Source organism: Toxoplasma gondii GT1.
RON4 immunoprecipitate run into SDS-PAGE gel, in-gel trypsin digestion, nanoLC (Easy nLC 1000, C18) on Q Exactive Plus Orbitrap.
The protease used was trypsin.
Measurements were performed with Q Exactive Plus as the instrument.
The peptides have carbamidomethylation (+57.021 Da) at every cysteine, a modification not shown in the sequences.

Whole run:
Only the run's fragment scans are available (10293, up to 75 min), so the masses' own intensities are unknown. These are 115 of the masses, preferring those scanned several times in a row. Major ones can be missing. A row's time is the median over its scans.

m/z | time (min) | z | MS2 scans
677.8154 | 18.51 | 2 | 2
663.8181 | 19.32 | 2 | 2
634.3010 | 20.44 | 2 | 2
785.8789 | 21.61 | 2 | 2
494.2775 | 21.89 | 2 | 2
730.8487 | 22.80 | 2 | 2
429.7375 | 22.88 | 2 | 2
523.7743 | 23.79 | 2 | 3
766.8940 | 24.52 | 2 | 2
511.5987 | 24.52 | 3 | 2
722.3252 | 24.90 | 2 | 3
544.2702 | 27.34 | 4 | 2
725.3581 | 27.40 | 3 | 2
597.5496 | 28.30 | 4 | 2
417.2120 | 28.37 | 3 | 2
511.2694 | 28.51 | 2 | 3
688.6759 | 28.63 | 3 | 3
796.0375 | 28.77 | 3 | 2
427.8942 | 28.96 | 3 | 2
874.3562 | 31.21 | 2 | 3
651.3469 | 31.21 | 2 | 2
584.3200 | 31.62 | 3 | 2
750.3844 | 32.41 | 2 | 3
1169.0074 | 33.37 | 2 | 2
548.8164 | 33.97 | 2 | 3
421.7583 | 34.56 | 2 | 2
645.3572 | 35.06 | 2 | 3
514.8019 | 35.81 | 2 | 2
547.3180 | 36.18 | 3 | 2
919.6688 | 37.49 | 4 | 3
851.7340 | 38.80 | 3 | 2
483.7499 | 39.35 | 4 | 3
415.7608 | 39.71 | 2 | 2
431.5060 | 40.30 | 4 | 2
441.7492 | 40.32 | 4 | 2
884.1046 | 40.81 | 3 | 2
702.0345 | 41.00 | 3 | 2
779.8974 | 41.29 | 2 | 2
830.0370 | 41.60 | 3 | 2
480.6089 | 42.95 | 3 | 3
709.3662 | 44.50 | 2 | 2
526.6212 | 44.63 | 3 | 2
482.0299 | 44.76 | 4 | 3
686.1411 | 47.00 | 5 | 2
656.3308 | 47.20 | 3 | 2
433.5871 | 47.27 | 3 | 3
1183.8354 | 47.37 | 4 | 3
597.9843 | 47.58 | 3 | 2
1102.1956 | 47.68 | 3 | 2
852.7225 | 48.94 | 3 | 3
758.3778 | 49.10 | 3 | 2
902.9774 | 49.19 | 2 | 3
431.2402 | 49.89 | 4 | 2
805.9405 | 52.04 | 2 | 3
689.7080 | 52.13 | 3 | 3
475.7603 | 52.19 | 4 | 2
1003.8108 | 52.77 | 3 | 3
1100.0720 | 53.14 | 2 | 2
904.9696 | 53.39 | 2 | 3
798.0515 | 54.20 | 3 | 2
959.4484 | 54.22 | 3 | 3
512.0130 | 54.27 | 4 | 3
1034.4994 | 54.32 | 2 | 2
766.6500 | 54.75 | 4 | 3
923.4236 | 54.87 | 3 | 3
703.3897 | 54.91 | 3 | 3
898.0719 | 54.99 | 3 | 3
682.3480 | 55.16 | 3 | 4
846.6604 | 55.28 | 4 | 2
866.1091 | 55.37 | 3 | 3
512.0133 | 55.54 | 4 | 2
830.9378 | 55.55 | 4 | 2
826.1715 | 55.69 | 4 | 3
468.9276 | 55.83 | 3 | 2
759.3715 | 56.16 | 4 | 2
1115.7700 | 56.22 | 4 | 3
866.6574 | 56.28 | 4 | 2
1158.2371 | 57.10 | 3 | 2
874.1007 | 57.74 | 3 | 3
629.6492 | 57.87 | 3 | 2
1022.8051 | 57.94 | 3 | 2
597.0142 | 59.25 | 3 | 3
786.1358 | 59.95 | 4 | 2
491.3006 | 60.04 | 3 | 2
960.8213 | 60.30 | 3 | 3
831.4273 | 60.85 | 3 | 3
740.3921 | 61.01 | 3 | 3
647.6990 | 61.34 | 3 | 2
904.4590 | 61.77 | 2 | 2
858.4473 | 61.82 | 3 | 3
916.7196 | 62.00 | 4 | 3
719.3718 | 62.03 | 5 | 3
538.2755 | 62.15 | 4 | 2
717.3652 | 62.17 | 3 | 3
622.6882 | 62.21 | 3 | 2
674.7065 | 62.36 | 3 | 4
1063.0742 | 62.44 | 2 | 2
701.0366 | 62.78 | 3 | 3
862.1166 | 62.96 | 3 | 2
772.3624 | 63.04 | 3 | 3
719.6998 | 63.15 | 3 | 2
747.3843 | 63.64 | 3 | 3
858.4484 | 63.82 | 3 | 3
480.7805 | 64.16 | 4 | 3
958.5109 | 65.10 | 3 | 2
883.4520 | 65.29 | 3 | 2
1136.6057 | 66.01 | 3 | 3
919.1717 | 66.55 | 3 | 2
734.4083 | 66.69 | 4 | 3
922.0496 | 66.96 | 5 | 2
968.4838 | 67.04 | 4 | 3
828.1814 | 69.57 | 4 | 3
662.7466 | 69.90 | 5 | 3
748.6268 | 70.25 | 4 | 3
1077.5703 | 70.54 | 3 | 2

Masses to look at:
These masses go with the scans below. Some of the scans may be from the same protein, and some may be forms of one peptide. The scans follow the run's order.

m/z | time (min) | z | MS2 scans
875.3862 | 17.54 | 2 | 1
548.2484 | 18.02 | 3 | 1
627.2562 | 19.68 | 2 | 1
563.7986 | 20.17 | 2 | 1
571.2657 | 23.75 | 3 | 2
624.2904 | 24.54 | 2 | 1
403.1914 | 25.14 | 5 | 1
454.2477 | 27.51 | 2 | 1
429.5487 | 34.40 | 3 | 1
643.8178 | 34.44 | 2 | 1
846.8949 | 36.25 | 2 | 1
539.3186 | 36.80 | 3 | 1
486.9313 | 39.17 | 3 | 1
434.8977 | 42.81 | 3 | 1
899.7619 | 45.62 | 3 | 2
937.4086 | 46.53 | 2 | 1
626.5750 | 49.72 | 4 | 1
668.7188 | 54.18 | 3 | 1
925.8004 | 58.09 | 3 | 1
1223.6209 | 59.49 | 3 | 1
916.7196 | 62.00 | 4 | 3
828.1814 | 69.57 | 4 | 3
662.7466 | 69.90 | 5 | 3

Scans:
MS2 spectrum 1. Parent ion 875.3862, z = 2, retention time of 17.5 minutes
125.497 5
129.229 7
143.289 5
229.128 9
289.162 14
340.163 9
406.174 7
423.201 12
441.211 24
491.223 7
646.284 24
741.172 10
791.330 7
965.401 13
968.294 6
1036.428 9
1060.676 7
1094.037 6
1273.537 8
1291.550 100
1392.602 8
Top hit: AGGATTPSAASSGAGDSDGGR (0.90)
Source protein: UBA/TS-N domain-containing protein (TGGT1_311690, S7USY4)
Annotated peaks:
289.16 → y3
340.16 → b5-H2O
441.21 → b6-H2O
491.22 → y5
646.28 → y15 2+
791.33 → y9
965.40 → y11
1036.43 → y12
1273.54 → y15-H2O
1291.55 → y15
1392.60 → y16

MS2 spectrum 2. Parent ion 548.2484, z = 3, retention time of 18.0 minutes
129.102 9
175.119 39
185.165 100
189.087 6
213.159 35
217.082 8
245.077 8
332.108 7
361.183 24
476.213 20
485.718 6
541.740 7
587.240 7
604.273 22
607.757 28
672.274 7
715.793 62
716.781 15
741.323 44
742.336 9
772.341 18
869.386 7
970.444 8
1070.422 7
Top hit: VLSEDETQHQDADR (0.99)
Source protein: Cytidine and deoxycytidylate deaminase zinc-binding region domain-containing protein (TGGT1_239630, S7W6H2)
Annotated peaks:
175.12 → y1
185.17 → a2
189.09 → int(SE-CO)
213.16 → b2
217.08 → int(SE)
245.08 → int(ED)
332.11 → int(SED)
361.18 → y3
476.21 → y4
485.72 → y8 2+
587.24 → y5-NH3
604.27 → y5
607.76 → y10 2+
672.27 → y11 2+
715.79 → y12 2+
741.32 → y6
772.34 → y13 2+
869.39 → y7
970.44 → y8

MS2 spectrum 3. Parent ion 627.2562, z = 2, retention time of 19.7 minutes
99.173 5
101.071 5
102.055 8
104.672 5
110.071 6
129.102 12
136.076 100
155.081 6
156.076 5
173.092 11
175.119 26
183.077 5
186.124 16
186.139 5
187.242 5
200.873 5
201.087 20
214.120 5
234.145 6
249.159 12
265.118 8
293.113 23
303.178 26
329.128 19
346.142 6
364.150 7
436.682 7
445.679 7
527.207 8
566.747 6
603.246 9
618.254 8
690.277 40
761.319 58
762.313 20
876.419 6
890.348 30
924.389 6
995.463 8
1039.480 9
Top hit: EAYEASCMHR (0.99)
Source protein: Putative minor histocompatibility antigen h13 (TGGT1_237150, S7UR45)
Annotated peaks:
102.06 → a1
110.07 → H immonium
136.08 → Y immonium
173.09 → a2
175.12 → y1
183.08 → b2-H2O
201.09 → b2
265.12 → int(YE-CO)
293.11 → int(YE)
346.14 → b3-H2O
364.15 → b3
436.68 → y7-H2O 2+
445.68 → y7 2+
527.21 → y8 2+
603.25 → y4
618.25 → precursor-H2O 2+
690.28 → y5
761.32 → y6
890.35 → y7

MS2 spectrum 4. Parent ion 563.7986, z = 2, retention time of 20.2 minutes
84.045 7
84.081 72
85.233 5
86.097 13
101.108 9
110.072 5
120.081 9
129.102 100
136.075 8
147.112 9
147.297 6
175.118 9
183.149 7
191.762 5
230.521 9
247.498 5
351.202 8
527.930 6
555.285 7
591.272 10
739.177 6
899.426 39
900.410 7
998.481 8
Top hit: KVYQQEGFK (0.99)
Source protein: ADP/ATP translocase (TGGT1_249900, A0A125YLS5)
Annotated peaks:
84.05 → E-H2O immonium
84.08 → K-NH3 immonium
101.11 → a1
120.08 → F immonium
129.10 → y1-H2O
136.08 → Y immonium
147.11 → y1
351.20 → y3
555.29 → precursor-NH3 2+
591.27 → y5-NH3
899.43 → y7
998.48 → y8

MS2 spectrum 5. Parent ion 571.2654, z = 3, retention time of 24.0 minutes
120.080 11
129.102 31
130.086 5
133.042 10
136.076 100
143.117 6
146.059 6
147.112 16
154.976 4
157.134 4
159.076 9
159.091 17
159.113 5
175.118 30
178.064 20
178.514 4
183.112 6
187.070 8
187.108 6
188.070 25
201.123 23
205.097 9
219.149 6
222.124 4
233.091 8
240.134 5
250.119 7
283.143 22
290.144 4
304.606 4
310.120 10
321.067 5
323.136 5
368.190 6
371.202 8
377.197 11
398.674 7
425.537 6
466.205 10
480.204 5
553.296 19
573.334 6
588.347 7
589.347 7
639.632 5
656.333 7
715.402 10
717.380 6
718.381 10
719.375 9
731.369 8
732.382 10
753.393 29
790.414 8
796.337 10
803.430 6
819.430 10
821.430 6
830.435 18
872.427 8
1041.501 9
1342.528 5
Top hit: YDSVHGHYPGEVSHK (0.90)
Source protein: Glyceraldehyde-3-phosphate dehydrogenase (TGGT1_289690, S7UQ54)
Annotated peaks:
129.10 → y1-H2O
130.09 → y1-NH3
136.08 → Y immonium
147.11 → y1
368.19 → y7-H2O 2+
371.20 → y3
377.20 → y7 2+
398.67 → b7 2+
480.20 → b8 2+
656.33 → y6
753.39 → y7
796.34 → b7

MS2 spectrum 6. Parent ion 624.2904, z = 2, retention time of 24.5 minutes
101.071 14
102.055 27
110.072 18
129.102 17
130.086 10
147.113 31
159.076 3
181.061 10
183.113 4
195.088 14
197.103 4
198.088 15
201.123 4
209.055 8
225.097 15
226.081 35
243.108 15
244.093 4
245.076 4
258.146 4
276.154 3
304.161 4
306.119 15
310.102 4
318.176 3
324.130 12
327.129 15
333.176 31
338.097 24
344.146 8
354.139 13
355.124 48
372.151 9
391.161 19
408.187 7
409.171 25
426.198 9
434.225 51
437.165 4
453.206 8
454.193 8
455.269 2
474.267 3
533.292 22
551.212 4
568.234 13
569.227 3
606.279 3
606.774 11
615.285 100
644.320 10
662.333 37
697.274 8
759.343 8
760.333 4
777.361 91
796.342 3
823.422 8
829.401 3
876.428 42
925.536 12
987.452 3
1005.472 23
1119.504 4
Top hit: QNEVDEVTGEK (0.99)
Source protein: Putative minor histocompatibility antigen h13 (TGGT1_237150, S7UR45)
Annotated peaks:
101.07 → a1
102.06 → E immonium
129.10 → y1-H2O
130.09 → y1-NH3
147.11 → y1
159.08 → int(TG)
183.11 → int(VT-H2O)
201.12 → int(VT)
225.10 → b2-H2O
226.08 → b2-NH3
243.11 → b2
244.09 → int(NE)
245.08 → int(DE)
258.15 → y2-H2O
276.15 → y2
333.18 → y3
344.15 → int(EVD)
354.14 → b3-H2O
355.12 → b3-NH3
372.15 → b3
434.23 → y4
453.21 → b4-H2O
454.19 → b4-NH3
533.29 → y5
568.23 → b5-H2O
615.29 → precursor-H2O 2+
644.32 → y6-H2O
662.33 → y6
697.27 → b6-H2O
759.34 → y7-H2O
760.33 → y7-NH3
777.36 → y7
796.34 → b7-H2O
876.43 → y8
987.45 → y9-H2O
1005.47 → y9
1119.50 → y10

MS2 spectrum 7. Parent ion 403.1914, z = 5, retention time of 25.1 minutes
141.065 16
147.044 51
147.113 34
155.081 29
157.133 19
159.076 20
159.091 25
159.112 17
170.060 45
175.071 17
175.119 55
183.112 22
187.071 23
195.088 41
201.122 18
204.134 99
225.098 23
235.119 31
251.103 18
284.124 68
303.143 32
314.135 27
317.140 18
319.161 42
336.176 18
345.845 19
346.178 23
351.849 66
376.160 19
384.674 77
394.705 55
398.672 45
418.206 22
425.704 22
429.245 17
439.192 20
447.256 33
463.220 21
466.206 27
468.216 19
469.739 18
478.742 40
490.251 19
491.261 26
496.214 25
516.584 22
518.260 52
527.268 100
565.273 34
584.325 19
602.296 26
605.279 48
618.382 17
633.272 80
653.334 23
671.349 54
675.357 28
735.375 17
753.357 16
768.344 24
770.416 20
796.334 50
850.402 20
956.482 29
Relative to scan 5, the neutral mass is about 300.15 Da heavier. Shared peaks include that scan's b7, b7 2+ and y1. Shifted by that mass, divided by the ion's charge: that scan's y3 to 671.35 (y6 here), y6 to 956.48 (y9 here), y7 2+ to 527.27 (y10 2+ here).
Top hit: YDSVHGHYPGEVSHKDGK (0.99)
Source protein: Glyceraldehyde-3-phosphate dehydrogenase (TGGT1_289690, S7UQ54)
Annotated peaks:
147.11 → y1
204.13 → y2
251.10 → a2
284.12 → int(PGE)
319.16 → y3
336.18 → y6 2+
351.85 → y10 3+
398.67 → b7 2+
429.25 → y4-H2O
439.19 → int(DSVH)
447.26 → y4
468.22 → int(SHKD)
469.74 → y9-H2O 2+
478.74 → y9 2+
516.58 → y14 3+
518.26 → y10-H2O 2+
527.27 → y10 2+
653.33 → y6-H2O
671.35 → y6
768.34 → a7
770.42 → y7
796.33 → b7
956.48 → y9

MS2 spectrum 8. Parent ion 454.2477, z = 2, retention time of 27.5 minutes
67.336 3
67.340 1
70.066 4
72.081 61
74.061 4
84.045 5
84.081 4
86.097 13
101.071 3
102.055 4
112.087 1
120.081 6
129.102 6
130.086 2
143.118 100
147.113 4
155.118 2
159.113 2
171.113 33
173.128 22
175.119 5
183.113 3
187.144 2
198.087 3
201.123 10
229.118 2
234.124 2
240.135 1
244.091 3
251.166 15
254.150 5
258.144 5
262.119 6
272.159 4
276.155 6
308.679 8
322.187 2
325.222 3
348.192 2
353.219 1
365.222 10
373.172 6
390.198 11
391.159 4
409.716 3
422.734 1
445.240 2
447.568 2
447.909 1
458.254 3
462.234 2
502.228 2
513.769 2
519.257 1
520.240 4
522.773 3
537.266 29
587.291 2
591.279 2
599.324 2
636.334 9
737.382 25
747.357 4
Top hit: AVTVFNEK (0.99)
Source protein: Glyceraldehyde-3-phosphate dehydrogenase (TGGT1_289690, S7UQ54)
Annotated peaks:
72.08 → V immonium
74.06 → T immonium
84.05 → E-H2O immonium
84.08 → K-NH3 immonium
102.06 → E immonium
120.08 → F immonium
129.10 → y1-H2O
130.09 → y1-NH3
143.12 → a2
147.11 → y1
171.11 → b2
173.13 → int(VT-CO)
183.11 → int(VT-H2O)
201.12 → int(VT)
234.12 → int(FN-CO)
244.09 → int(NE)
254.15 → b3-H2O
258.14 → y2-H2O
262.12 → int(FN)
272.16 → b3
276.16 → y2
348.19 → int(TVF)
353.22 → b4-H2O
373.17 → y3-NH3
390.20 → y3
391.16 → int(FNE)
445.24 → precursor-H2O 2+
462.23 → int(TVFN)
519.26 → y4-H2O
520.24 → y4-NH3
537.27 → y4
636.33 → y5
737.38 → y6

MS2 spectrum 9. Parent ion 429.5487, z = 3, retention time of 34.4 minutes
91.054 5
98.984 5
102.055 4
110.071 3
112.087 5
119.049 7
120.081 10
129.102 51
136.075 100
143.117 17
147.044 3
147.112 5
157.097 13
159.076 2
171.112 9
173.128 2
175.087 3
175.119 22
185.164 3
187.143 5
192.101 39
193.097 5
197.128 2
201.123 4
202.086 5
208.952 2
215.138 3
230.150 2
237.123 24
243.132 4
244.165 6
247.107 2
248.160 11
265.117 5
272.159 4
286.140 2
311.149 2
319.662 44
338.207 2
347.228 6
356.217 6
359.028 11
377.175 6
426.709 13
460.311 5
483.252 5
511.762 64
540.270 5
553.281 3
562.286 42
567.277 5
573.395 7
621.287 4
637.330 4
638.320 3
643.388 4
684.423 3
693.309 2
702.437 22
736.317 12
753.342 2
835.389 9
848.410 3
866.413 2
Top hit: YTGIVDCFRR (0.99)
Source protein: ADP/ATP translocase (TGGT1_249900, A0A125YLS5)
Annotated peaks:
112.09 → R-NH3 immonium
120.08 → F immonium
136.08 → Y immonium
143.12 → int(GI-CO)
159.08 → int(TG)
171.11 → int(GI)
175.12 → y1
237.12 → a2
247.11 → b2-H2O
265.12 → b2
272.16 → int(TGI)
311.15 → y4-NH3 2+
319.66 → y4 2+
377.18 → y5 2+
426.71 → y6 2+
483.25 → y7 2+
511.76 → y8 2+
553.28 → y9-H2O 2+
562.29 → y9 2+
621.29 → y4-NH3
638.32 → y4
736.32 → y5-NH3
753.34 → y5
835.39 → y6-NH3

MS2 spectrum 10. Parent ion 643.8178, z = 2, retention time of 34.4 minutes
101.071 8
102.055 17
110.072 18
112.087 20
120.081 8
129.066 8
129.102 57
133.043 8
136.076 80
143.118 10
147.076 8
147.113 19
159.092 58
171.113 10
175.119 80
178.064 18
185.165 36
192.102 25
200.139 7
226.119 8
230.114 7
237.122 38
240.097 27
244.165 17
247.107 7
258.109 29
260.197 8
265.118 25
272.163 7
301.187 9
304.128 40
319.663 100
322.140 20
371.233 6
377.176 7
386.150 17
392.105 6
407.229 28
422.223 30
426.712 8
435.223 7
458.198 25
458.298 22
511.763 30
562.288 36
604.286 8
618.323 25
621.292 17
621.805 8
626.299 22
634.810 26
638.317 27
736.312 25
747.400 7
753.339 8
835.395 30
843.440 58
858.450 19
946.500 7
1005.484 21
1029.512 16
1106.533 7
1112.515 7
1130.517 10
Same neutral mass as scan 9, in a different charge state and at about the same time. Shared peaks include scan 9's b2, y1, y4, y5, y5 2+, y6 2+, y8 2+ and y9 2+.
Top hit: YTGIVDCFRR (0.99)
Source protein: ADP/ATP translocase (TGGT1_249900, A0A125YLS5)
Annotated peaks:
112.09 → R-NH3 immonium
120.08 → F immonium
133.04 → C(cam) immonium
136.08 → Y immonium
175.12 → y1
237.12 → a2
247.11 → b2-H2O
265.12 → b2
304.13 → b3-H2O
322.14 → b3
377.18 → y5 2+
407.23 → a4
426.71 → y6 2+
435.22 → b4
511.76 → y8 2+
562.29 → y9 2+
621.29 → y4-NH3
634.81 → precursor-H2O 2+
638.32 → y4
736.31 → y5-NH3
753.34 → y5
835.40 → y6-NH3
1005.48 → y8-NH3
1106.53 → y9-NH3
1112.52 → b9

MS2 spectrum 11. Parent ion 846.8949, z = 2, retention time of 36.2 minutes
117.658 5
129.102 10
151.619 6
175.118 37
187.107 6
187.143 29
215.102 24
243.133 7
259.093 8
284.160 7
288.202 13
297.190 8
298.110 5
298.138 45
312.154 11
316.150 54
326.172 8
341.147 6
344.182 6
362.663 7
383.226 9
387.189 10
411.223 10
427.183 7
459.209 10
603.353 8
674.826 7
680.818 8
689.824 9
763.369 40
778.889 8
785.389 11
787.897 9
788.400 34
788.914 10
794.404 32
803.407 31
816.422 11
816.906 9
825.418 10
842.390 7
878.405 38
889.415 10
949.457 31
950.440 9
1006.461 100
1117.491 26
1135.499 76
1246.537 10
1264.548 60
Top hit: VDTLEEGADCSEVLR (0.99)
Source protein: Dynamin-related protein DRPA (TGGT1_267800, A0A125YR14)
Annotated peaks:
175.12 → y1
187.11 → a2
215.10 → b2
243.13 → int(LE)
259.09 → int(EE)
288.20 → y2
298.14 → b3-H2O
316.15 → b3
326.17 → int(TLE-H2O)
344.18 → int(TLE)
411.22 → b4-H2O
459.21 → int(DTLE)
603.35 → y5
680.82 → y12-NH3 2+
763.37 → y6
878.41 → y7
949.46 → y8
1006.46 → y9
1117.49 → y10-H2O
1135.50 → y10
1246.54 → y11-H2O
1264.55 → y11

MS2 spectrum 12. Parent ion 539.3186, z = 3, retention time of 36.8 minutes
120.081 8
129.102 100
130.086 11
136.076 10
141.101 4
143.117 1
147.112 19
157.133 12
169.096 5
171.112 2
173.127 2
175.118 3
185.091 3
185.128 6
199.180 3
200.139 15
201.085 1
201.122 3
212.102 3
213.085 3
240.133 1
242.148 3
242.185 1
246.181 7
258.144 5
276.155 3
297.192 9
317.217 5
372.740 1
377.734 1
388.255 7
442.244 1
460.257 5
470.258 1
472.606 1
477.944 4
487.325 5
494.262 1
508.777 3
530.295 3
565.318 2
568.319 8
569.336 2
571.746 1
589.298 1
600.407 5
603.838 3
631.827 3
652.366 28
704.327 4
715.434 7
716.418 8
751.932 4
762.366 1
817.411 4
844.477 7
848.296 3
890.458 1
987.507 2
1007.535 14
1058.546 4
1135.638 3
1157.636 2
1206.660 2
Top hit: LAKPAKYEDIVAAVK (0.99)
Source protein: Glyceraldehyde-3-phosphate dehydrogenase (TGGT1_289690, S7UQ54)
Annotated peaks:
129.10 → y1-H2O
130.09 → y1-NH3
136.08 → Y immonium
141.10 → int(PA-CO)
143.12 → int(VA-CO)
147.11 → y1
157.13 → a2
169.10 → int(PA)
171.11 → int(VA)
185.13 → b2
200.14 → int(AK)
242.15 → int(VAA)
246.18 → y2
297.19 → int(AKP)
317.22 → y3
377.73 → b7-H2O 2+
388.26 → y4
460.26 → int(PAKY)
477.94 → y13 3+
487.33 → y5
508.78 → b9 2+
565.32 → b10 2+
568.32 → y10 2+
589.30 → int(PAKYE)
600.41 → y6
603.84 → y11 2+
652.37 → y12 2+
704.33 → int(PAKYED)
715.43 → y7
716.42 → y13 2+
751.93 → y14 2+
844.48 → y8
1007.54 → y9
1135.64 → y10
1206.66 → y11

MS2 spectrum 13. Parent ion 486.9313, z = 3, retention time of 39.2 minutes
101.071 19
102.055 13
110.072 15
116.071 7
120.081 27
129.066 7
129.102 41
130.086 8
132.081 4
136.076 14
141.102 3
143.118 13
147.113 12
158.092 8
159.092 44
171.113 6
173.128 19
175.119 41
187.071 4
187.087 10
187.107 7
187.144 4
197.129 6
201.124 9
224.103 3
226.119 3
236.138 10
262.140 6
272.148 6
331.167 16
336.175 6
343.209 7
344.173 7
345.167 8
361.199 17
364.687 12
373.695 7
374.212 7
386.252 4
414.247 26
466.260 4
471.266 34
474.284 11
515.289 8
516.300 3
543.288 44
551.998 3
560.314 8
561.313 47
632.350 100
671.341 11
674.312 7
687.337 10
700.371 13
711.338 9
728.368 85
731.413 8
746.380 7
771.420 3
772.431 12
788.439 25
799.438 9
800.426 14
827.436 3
Top hit: RVSAEQGVASLWR (0.99)
Source protein: ADP/ATP translocase (TGGT1_249900, A0A125YLS5)
Annotated peaks:
101.07 → Q immonium
102.06 → E immonium
120.08 → b2-NH3 2+
143.12 → int(VA-CO)
158.09 → y1-NH3
159.09 → W immonium
171.11 → int(VA)
173.13 → int(SL-CO)
175.12 → y1
187.11 → int(VS)
201.12 → int(SL)
272.15 → b5 2+
336.18 → b6 2+
343.21 → b3
344.17 → y2-NH3
361.20 → y2
364.69 → b7 2+
386.25 → a4
414.25 → b4
474.28 → y3
515.29 → a5
543.29 → b5
561.31 → y4
632.35 → y5
671.34 → b6
700.37 → a7
711.34 → b7-NH3
728.37 → b7
731.41 → y6
771.42 → y7-NH3
788.44 → y7
799.44 → a8
827.44 → b8

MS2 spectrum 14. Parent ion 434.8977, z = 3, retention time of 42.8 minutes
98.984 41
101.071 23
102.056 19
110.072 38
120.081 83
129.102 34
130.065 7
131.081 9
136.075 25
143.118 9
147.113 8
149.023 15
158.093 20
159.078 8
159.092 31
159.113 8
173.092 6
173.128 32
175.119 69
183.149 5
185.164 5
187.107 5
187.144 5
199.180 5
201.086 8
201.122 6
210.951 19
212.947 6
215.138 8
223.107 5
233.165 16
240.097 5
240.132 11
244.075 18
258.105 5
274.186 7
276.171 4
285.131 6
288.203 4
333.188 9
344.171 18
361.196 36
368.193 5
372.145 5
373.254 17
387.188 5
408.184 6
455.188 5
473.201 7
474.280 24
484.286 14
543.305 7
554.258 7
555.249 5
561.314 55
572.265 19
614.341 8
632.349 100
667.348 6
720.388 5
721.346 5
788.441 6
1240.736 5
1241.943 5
Relative to scan 13, this peptide measures about 156.10 Da lighter. Recurring here: scan 13's y1, y2, y3, y4, y5 and y7. Shifted by that mass: that scan's b3 to 187.11 (b2 here), b5 to 387.19 (b4 here), b7 to 572.27 (b6 here).
Top hit: VSAEQGVASLWR (0.99)
Source protein: ADP/ATP translocase (TGGT1_249900, A0A125YLS5)
Annotated peaks:
101.07 → Q immonium
102.06 → E immonium
131.08 → int(SA-CO)
158.09 → y1-NH3
159.08 → int(SA)
159.09 → W immonium
159.11 → a2
173.09 → int(AE-CO)
173.13 → int(SL-CO)
175.12 → y1
187.11 → b2
201.09 → int(AE)
201.12 → int(SL)
240.10 → int(EQ-H2O)
240.13 → b3-H2O
258.11 → int(EQ)
344.17 → y2-NH3
361.20 → y2
387.19 → b4
474.28 → y3
543.31 → y4-H2O
554.26 → b6-H2O
561.31 → y4
572.27 → b6
614.34 → y5-H2O
632.35 → y5
788.44 → y7

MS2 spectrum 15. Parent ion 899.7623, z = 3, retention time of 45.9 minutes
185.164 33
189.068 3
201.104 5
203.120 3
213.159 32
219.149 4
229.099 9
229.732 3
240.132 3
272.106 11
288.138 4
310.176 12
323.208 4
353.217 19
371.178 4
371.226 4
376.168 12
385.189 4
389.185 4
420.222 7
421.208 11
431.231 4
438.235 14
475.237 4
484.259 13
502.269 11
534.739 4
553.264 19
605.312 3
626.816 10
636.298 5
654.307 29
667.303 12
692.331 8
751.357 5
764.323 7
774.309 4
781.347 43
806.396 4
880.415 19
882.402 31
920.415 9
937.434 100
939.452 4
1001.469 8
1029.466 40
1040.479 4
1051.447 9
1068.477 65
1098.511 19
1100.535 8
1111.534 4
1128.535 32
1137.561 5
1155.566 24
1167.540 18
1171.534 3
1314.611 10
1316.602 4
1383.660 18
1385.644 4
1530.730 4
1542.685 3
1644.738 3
Top hit: VIMSAPPKDDTPMFVMGVNNDQYK (0.99)
Source protein: Glyceraldehyde-3-phosphate dehydrogenase (TGGT1_289690, S7UQ54)
Annotated peaks:
185.16 → a2
189.07 → int(MG)
201.10 → int(PM-CO)
213.16 → b2
229.10 → int(PM)
288.14 → int(VMG)
310.18 → y2
323.21 → int(PPK)
376.17 → int(PMF)
420.22 → y3-H2O
421.21 → y3-NH3
431.23 → b4
438.24 → y3
475.24 → int(PMFV)
484.26 → b5-H2O
502.27 → b5
534.74 → y9 2+
553.26 → y4
626.82 → b12 2+
654.31 → int(PPKDDT)
667.30 → y5
692.33 → b13 2+
764.32 → y6-NH3
781.35 → y6
806.40 → b15-H2O 2+
880.42 → y7
920.42 → y8-NH3
937.43 → y8
1051.45 → y9-NH3
1068.48 → y9
1098.51 → y19 2+
1137.56 → b11-H2O
1155.57 → b11
1167.54 → y10
1314.61 → y11
1383.66 → b13
1530.73 → b14
1542.69 → y13

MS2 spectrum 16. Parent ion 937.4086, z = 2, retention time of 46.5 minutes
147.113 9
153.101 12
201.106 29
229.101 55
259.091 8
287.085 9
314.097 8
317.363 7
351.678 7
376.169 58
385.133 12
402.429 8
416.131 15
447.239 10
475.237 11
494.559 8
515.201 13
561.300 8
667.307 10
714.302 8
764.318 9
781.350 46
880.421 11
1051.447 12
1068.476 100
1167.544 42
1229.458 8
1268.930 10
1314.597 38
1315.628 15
Relative to scan 15, this peptide measures about 823.46 Da lighter. Shared peaks include scan 15's y5, y6, y7, y9, y10 and y11.
Top hit: DDTPMFVMGVNNDQYK (0.90)
Source protein: Glyceraldehyde-3-phosphate dehydrogenase (TGGT1_289690, S7UQ54)
Annotated peaks:
147.11 → y1
201.11 → int(PM-CO)
229.10 → int(PM)
314.10 → b3-H2O
376.17 → int(PMF)
475.24 → int(PMFV)
667.31 → y5
764.32 → y6-NH3
781.35 → y6
880.42 → y7
1051.45 → y9-NH3
1068.48 → y9
1167.54 → y10
1314.60 → y11

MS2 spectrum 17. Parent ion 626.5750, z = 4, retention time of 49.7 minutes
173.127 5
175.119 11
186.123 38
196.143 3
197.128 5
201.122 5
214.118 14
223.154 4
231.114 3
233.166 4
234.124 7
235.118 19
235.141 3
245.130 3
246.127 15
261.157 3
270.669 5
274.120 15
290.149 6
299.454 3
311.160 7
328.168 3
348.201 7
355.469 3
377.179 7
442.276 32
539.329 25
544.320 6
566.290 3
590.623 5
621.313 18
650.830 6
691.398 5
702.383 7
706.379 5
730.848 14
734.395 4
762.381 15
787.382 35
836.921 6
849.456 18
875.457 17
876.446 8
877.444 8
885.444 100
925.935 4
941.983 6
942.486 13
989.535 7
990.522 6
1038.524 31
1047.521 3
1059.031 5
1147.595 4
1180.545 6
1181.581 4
Top hit: LCLPHIPVLCPRPSLETESER (0.90)
Source protein: Putative minor histocompatibility antigen h13 (TGGT1_237150, S7UR45)
Annotated peaks:
173.13 → int(SL-CO)
175.12 → y1
197.13 → int(PV)
201.12 → int(SL)
235.12 → int(PH)
246.13 → a2
274.12 → b2
311.16 → b5 2+
348.20 → int(LPH)
544.32 → int(PHIPV)
590.62 → y15 3+
621.31 → b5
650.83 → y11 2+
706.38 → y18 3+
730.85 → y12 2+
734.40 → b6
787.38 → y13 2+
836.92 → y14 2+
876.45 → y15-H2O 2+
885.44 → y15 2+
941.98 → y16 2+
1059.03 → y18 2+

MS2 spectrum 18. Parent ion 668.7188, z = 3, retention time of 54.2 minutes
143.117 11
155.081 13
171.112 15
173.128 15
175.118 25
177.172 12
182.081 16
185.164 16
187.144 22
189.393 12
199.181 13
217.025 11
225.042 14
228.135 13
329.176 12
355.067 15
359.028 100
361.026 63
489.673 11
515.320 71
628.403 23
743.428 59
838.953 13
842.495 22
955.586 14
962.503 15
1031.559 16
Top hit: VSSPHVIDLTLVDLPGITK (0.90)
Source protein: Dynamin-related protein DRPA (TGGT1_267800, A0A125YR14)
Annotated peaks:
515.32 → y5
628.40 → y6
743.43 → y7
842.50 → y8
955.59 → y9
1031.56 → b10-H2O

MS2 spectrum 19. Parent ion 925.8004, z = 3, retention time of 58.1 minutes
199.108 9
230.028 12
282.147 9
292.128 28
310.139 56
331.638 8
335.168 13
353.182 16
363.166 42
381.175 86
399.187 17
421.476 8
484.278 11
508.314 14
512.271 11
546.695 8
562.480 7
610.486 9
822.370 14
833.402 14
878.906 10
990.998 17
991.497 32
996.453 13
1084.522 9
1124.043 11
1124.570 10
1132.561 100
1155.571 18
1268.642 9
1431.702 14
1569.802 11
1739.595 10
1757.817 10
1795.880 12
Top hit: EPTAIPWGQAGVHYICESTGIFLTK (0.90)
Source protein: Glyceraldehyde-3-phosphate dehydrogenase (TGGT1_289690, S7UQ54)
Annotated peaks:
199.11 → a2
310.14 → b3-H2O
381.18 → b4-H2O
399.19 → b4
484.28 → a5
508.31 → y4
512.27 → b5
991.00 → y18 2+
991.50 → y18 2+ isotope
1124.04 → y20-NH3 2+
1132.56 → y20 2+
1155.57 → y10
1268.64 → y11
1431.70 → y12
1795.88 → y16

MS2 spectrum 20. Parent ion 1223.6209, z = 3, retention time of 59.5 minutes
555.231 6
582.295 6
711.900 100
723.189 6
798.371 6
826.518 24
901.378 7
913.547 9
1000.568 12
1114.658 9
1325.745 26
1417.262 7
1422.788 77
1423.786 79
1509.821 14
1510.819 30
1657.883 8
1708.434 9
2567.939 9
Top hit: TLWTQGESPQAVAASPASETFSPPDISSPLATVLGR (0.60)
Source protein: UBA/TS-N domain-containing protein (TGGT1_311690, S7USY4), if the peptide is right
Annotated peaks:
711.90 → y14 2+
798.37 → b7-H2O
826.52 → y8
913.55 → y9
1000.57 → y10
1325.75 → y13
1422.79 → y14
1423.79 → y14 isotope
1509.82 → y15

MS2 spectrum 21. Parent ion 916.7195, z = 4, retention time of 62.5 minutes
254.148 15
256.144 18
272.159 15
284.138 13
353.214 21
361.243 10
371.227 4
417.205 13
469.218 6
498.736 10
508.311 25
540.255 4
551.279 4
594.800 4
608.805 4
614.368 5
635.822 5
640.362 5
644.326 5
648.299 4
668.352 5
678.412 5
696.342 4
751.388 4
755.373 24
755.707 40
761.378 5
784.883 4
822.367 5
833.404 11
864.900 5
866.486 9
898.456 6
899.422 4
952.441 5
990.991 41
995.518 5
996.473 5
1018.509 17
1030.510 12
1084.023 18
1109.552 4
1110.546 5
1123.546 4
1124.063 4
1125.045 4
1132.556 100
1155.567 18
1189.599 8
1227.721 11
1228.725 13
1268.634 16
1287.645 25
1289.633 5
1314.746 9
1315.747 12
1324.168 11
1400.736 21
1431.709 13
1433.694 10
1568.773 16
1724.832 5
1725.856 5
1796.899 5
Relative to scan 19, the neutral mass is about 888.47 Da heavier. Recurring here: scan 19's y4, y10, y11, y12, y18 2+ and y20 2+. Moved by the same mass: that scan's b4 to 1287.65 (b12 here), b5 to 1400.74 (b13 here).
Top hit: AVTVFNEKEPTAIPWGQAGVHYICESTGIFLTK (0.99)
Source protein: Glyceraldehyde-3-phosphate dehydrogenase (TGGT1_289690, S7UQ54)
Annotated peaks:
254.15 → b3-H2O
256.14 → int(PW-CO)
272.16 → b3
284.14 → int(PW)
353.21 → b4-H2O
361.24 → y3
371.23 → b4
469.22 → int(PWGQ)
508.31 → y4
540.26 → int(PWGQA)
608.81 → b11 2+
635.82 → b12-NH3 2+
644.33 → b12 2+
678.41 → y6
755.37 → y20 3+
755.71 → y20 3+ isotope
761.38 → b7
784.88 → y13 2+
866.49 → y8
898.46 → y16 2+
990.99 → y18 2+
995.52 → y9
1018.51 → b9
1084.02 → y19 2+
1123.55 → y20-H2O 2+
1132.56 → y20 2+
1155.57 → y10
1189.60 → b22-H2O 2+
1268.63 → y11
1287.65 → b12
1400.74 → b13
1431.71 → y12
1568.77 → y13
1724.83 → y15
1796.90 → y32 2+

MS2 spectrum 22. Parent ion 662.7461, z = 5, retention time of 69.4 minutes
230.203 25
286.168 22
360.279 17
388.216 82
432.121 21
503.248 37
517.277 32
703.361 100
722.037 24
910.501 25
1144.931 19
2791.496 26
Top hit: IVHDKFGIVEGLMTTVHAMTANQLTVDGPSK (0.60)
Source protein: Glyceraldehyde-3-phosphate dehydrogenase (TGGT1_289690, S7UQ54), if the peptide is right
Annotated peaks:
388.22 → y4
503.25 → y5
703.36 → y7
910.50 → b8

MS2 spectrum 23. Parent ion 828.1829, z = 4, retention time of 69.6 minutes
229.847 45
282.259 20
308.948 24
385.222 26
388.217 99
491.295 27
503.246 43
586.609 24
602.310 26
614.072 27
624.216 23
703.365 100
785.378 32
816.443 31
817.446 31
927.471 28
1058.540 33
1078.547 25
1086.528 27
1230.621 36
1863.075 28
Top hit: IVHDKFGIVEGLMTTVHAMTANQLTVDGPSK (0.90)
Source protein: Glyceraldehyde-3-phosphate dehydrogenase (TGGT1_289690, S7UQ54)
Annotated peaks:
388.22 → y4
503.25 → y5
602.31 → y6
703.37 → y7
785.38 → y15 2+
816.44 → y8
817.45 → y8 isotope
927.47 → y9-NH3
1058.54 → y10
1086.53 → y21 2+
1230.62 → y12

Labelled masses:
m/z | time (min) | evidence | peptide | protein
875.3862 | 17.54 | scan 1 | AGGATTPSAASSGAGDSDGGR | UBA/TS-N domain-containing protein (S7USY4)
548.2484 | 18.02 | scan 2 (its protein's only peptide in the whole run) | VLSEDETQHQDADR | Cytidine and deoxycytidylate deaminase zinc-binding region domain-containing protein (S7W6H2) (rests on one peptide)
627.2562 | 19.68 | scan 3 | EAYEASCMHR | Putative minor histocompatibility antigen h13 (S7UR45)
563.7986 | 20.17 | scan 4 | KVYQQEGFK | ADP/ATP translocase (A0A125YLS5)
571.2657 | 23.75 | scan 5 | YDSVHGHYPGEVSHK | Glyceraldehyde-3-phosphate dehydrogenase (S7UQ54)
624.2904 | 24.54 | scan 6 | QNEVDEVTGEK | Putative minor histocompatibility antigen h13 (S7UR45)
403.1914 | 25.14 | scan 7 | YDSVHGHYPGEVSHKDGK | Glyceraldehyde-3-phosphate dehydrogenase (S7UQ54)
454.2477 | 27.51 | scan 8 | AVTVFNEK | Glyceraldehyde-3-phosphate dehydrogenase (S7UQ54)
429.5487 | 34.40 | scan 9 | YTGIVDCFRR | ADP/ATP translocase (A0A125YLS5)
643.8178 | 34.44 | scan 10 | YTGIVDCFRR | ADP/ATP translocase (A0A125YLS5)
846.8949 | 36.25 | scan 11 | VDTLEEGADCSEVLR | Dynamin-related protein DRPA (A0A125YR14)
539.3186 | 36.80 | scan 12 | LAKPAKYEDIVAAVK | Glyceraldehyde-3-phosphate dehydrogenase (S7UQ54)
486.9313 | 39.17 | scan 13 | RVSAEQGVASLWR | ADP/ATP translocase (A0A125YLS5)
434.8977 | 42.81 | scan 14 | VSAEQGVASLWR | ADP/ATP translocase (A0A125YLS5)
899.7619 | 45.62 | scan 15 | VIMSAPPKDDTPMFVMGVNNDQYK | Glyceraldehyde-3-phosphate dehydrogenase (S7UQ54)
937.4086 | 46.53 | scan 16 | DDTPMFVMGVNNDQYK | Glyceraldehyde-3-phosphate dehydrogenase (S7UQ54)
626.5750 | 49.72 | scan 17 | LCLPHIPVLCPRPSLETESER | Putative minor histocompatibility antigen h13 (S7UR45)
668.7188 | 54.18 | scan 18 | VSSPHVIDLTLVDLPGITK | Dynamin-related protein DRPA (A0A125YR14)
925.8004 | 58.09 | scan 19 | EPTAIPWGQAGVHYICESTGIFLTK | Glyceraldehyde-3-phosphate dehydrogenase (S7UQ54)
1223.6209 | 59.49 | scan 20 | TLWTQGESPQAVAASPASETFSPPDISSPLATVLGR (uncertain) | UBA/TS-N domain-containing protein (S7USY4), if the peptide is right
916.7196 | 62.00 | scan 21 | AVTVFNEKEPTAIPWGQAGVHYICESTGIFLTK | Glyceraldehyde-3-phosphate dehydrogenase (S7UQ54)
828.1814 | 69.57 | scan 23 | IVHDKFGIVEGLMTTVHAMTANQLTVDGPSK | Glyceraldehyde-3-phosphate dehydrogenase (S7UQ54)
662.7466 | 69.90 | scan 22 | IVHDKFGIVEGLMTTVHAMTANQLTVDGPSK (uncertain) | Glyceraldehyde-3-phosphate dehydrogenase (S7UQ54), if the peptide is right

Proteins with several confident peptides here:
- Scans 3, 6 and 17: 3 peptides of Putative minor histocompatibility antigen h13 (TGGT1_237150, S7UR45). These scans cover residues 66-76 and 156-186 of its 417 residues.
- Scans 4, 9, 10, 13 and 14: 4 peptides of ADP/ATP translocase (TGGT1_249900, A0A125YLS5). These scans cover residues 69-90 and 279-287 of its 318 residues.
- Scans 5, 7, 8, 12, 15, 16, 19, 21 and 23: 9 peptides of Glyceraldehyde-3-phosphate dehydrogenase (TGGT1_289690, S7UQ54). These scans cover residues 197-214, 221-253, 267-290, 312-342 and 400-414 of its 489 residues. Scan 22 may belong here too.
- Scans 11 and 18: 2 peptides of Dynamin-related protein DRPA (TGGT1_267800, A0A125YR14). These scans cover residues 124-142 and 207-221 of its 802 residues.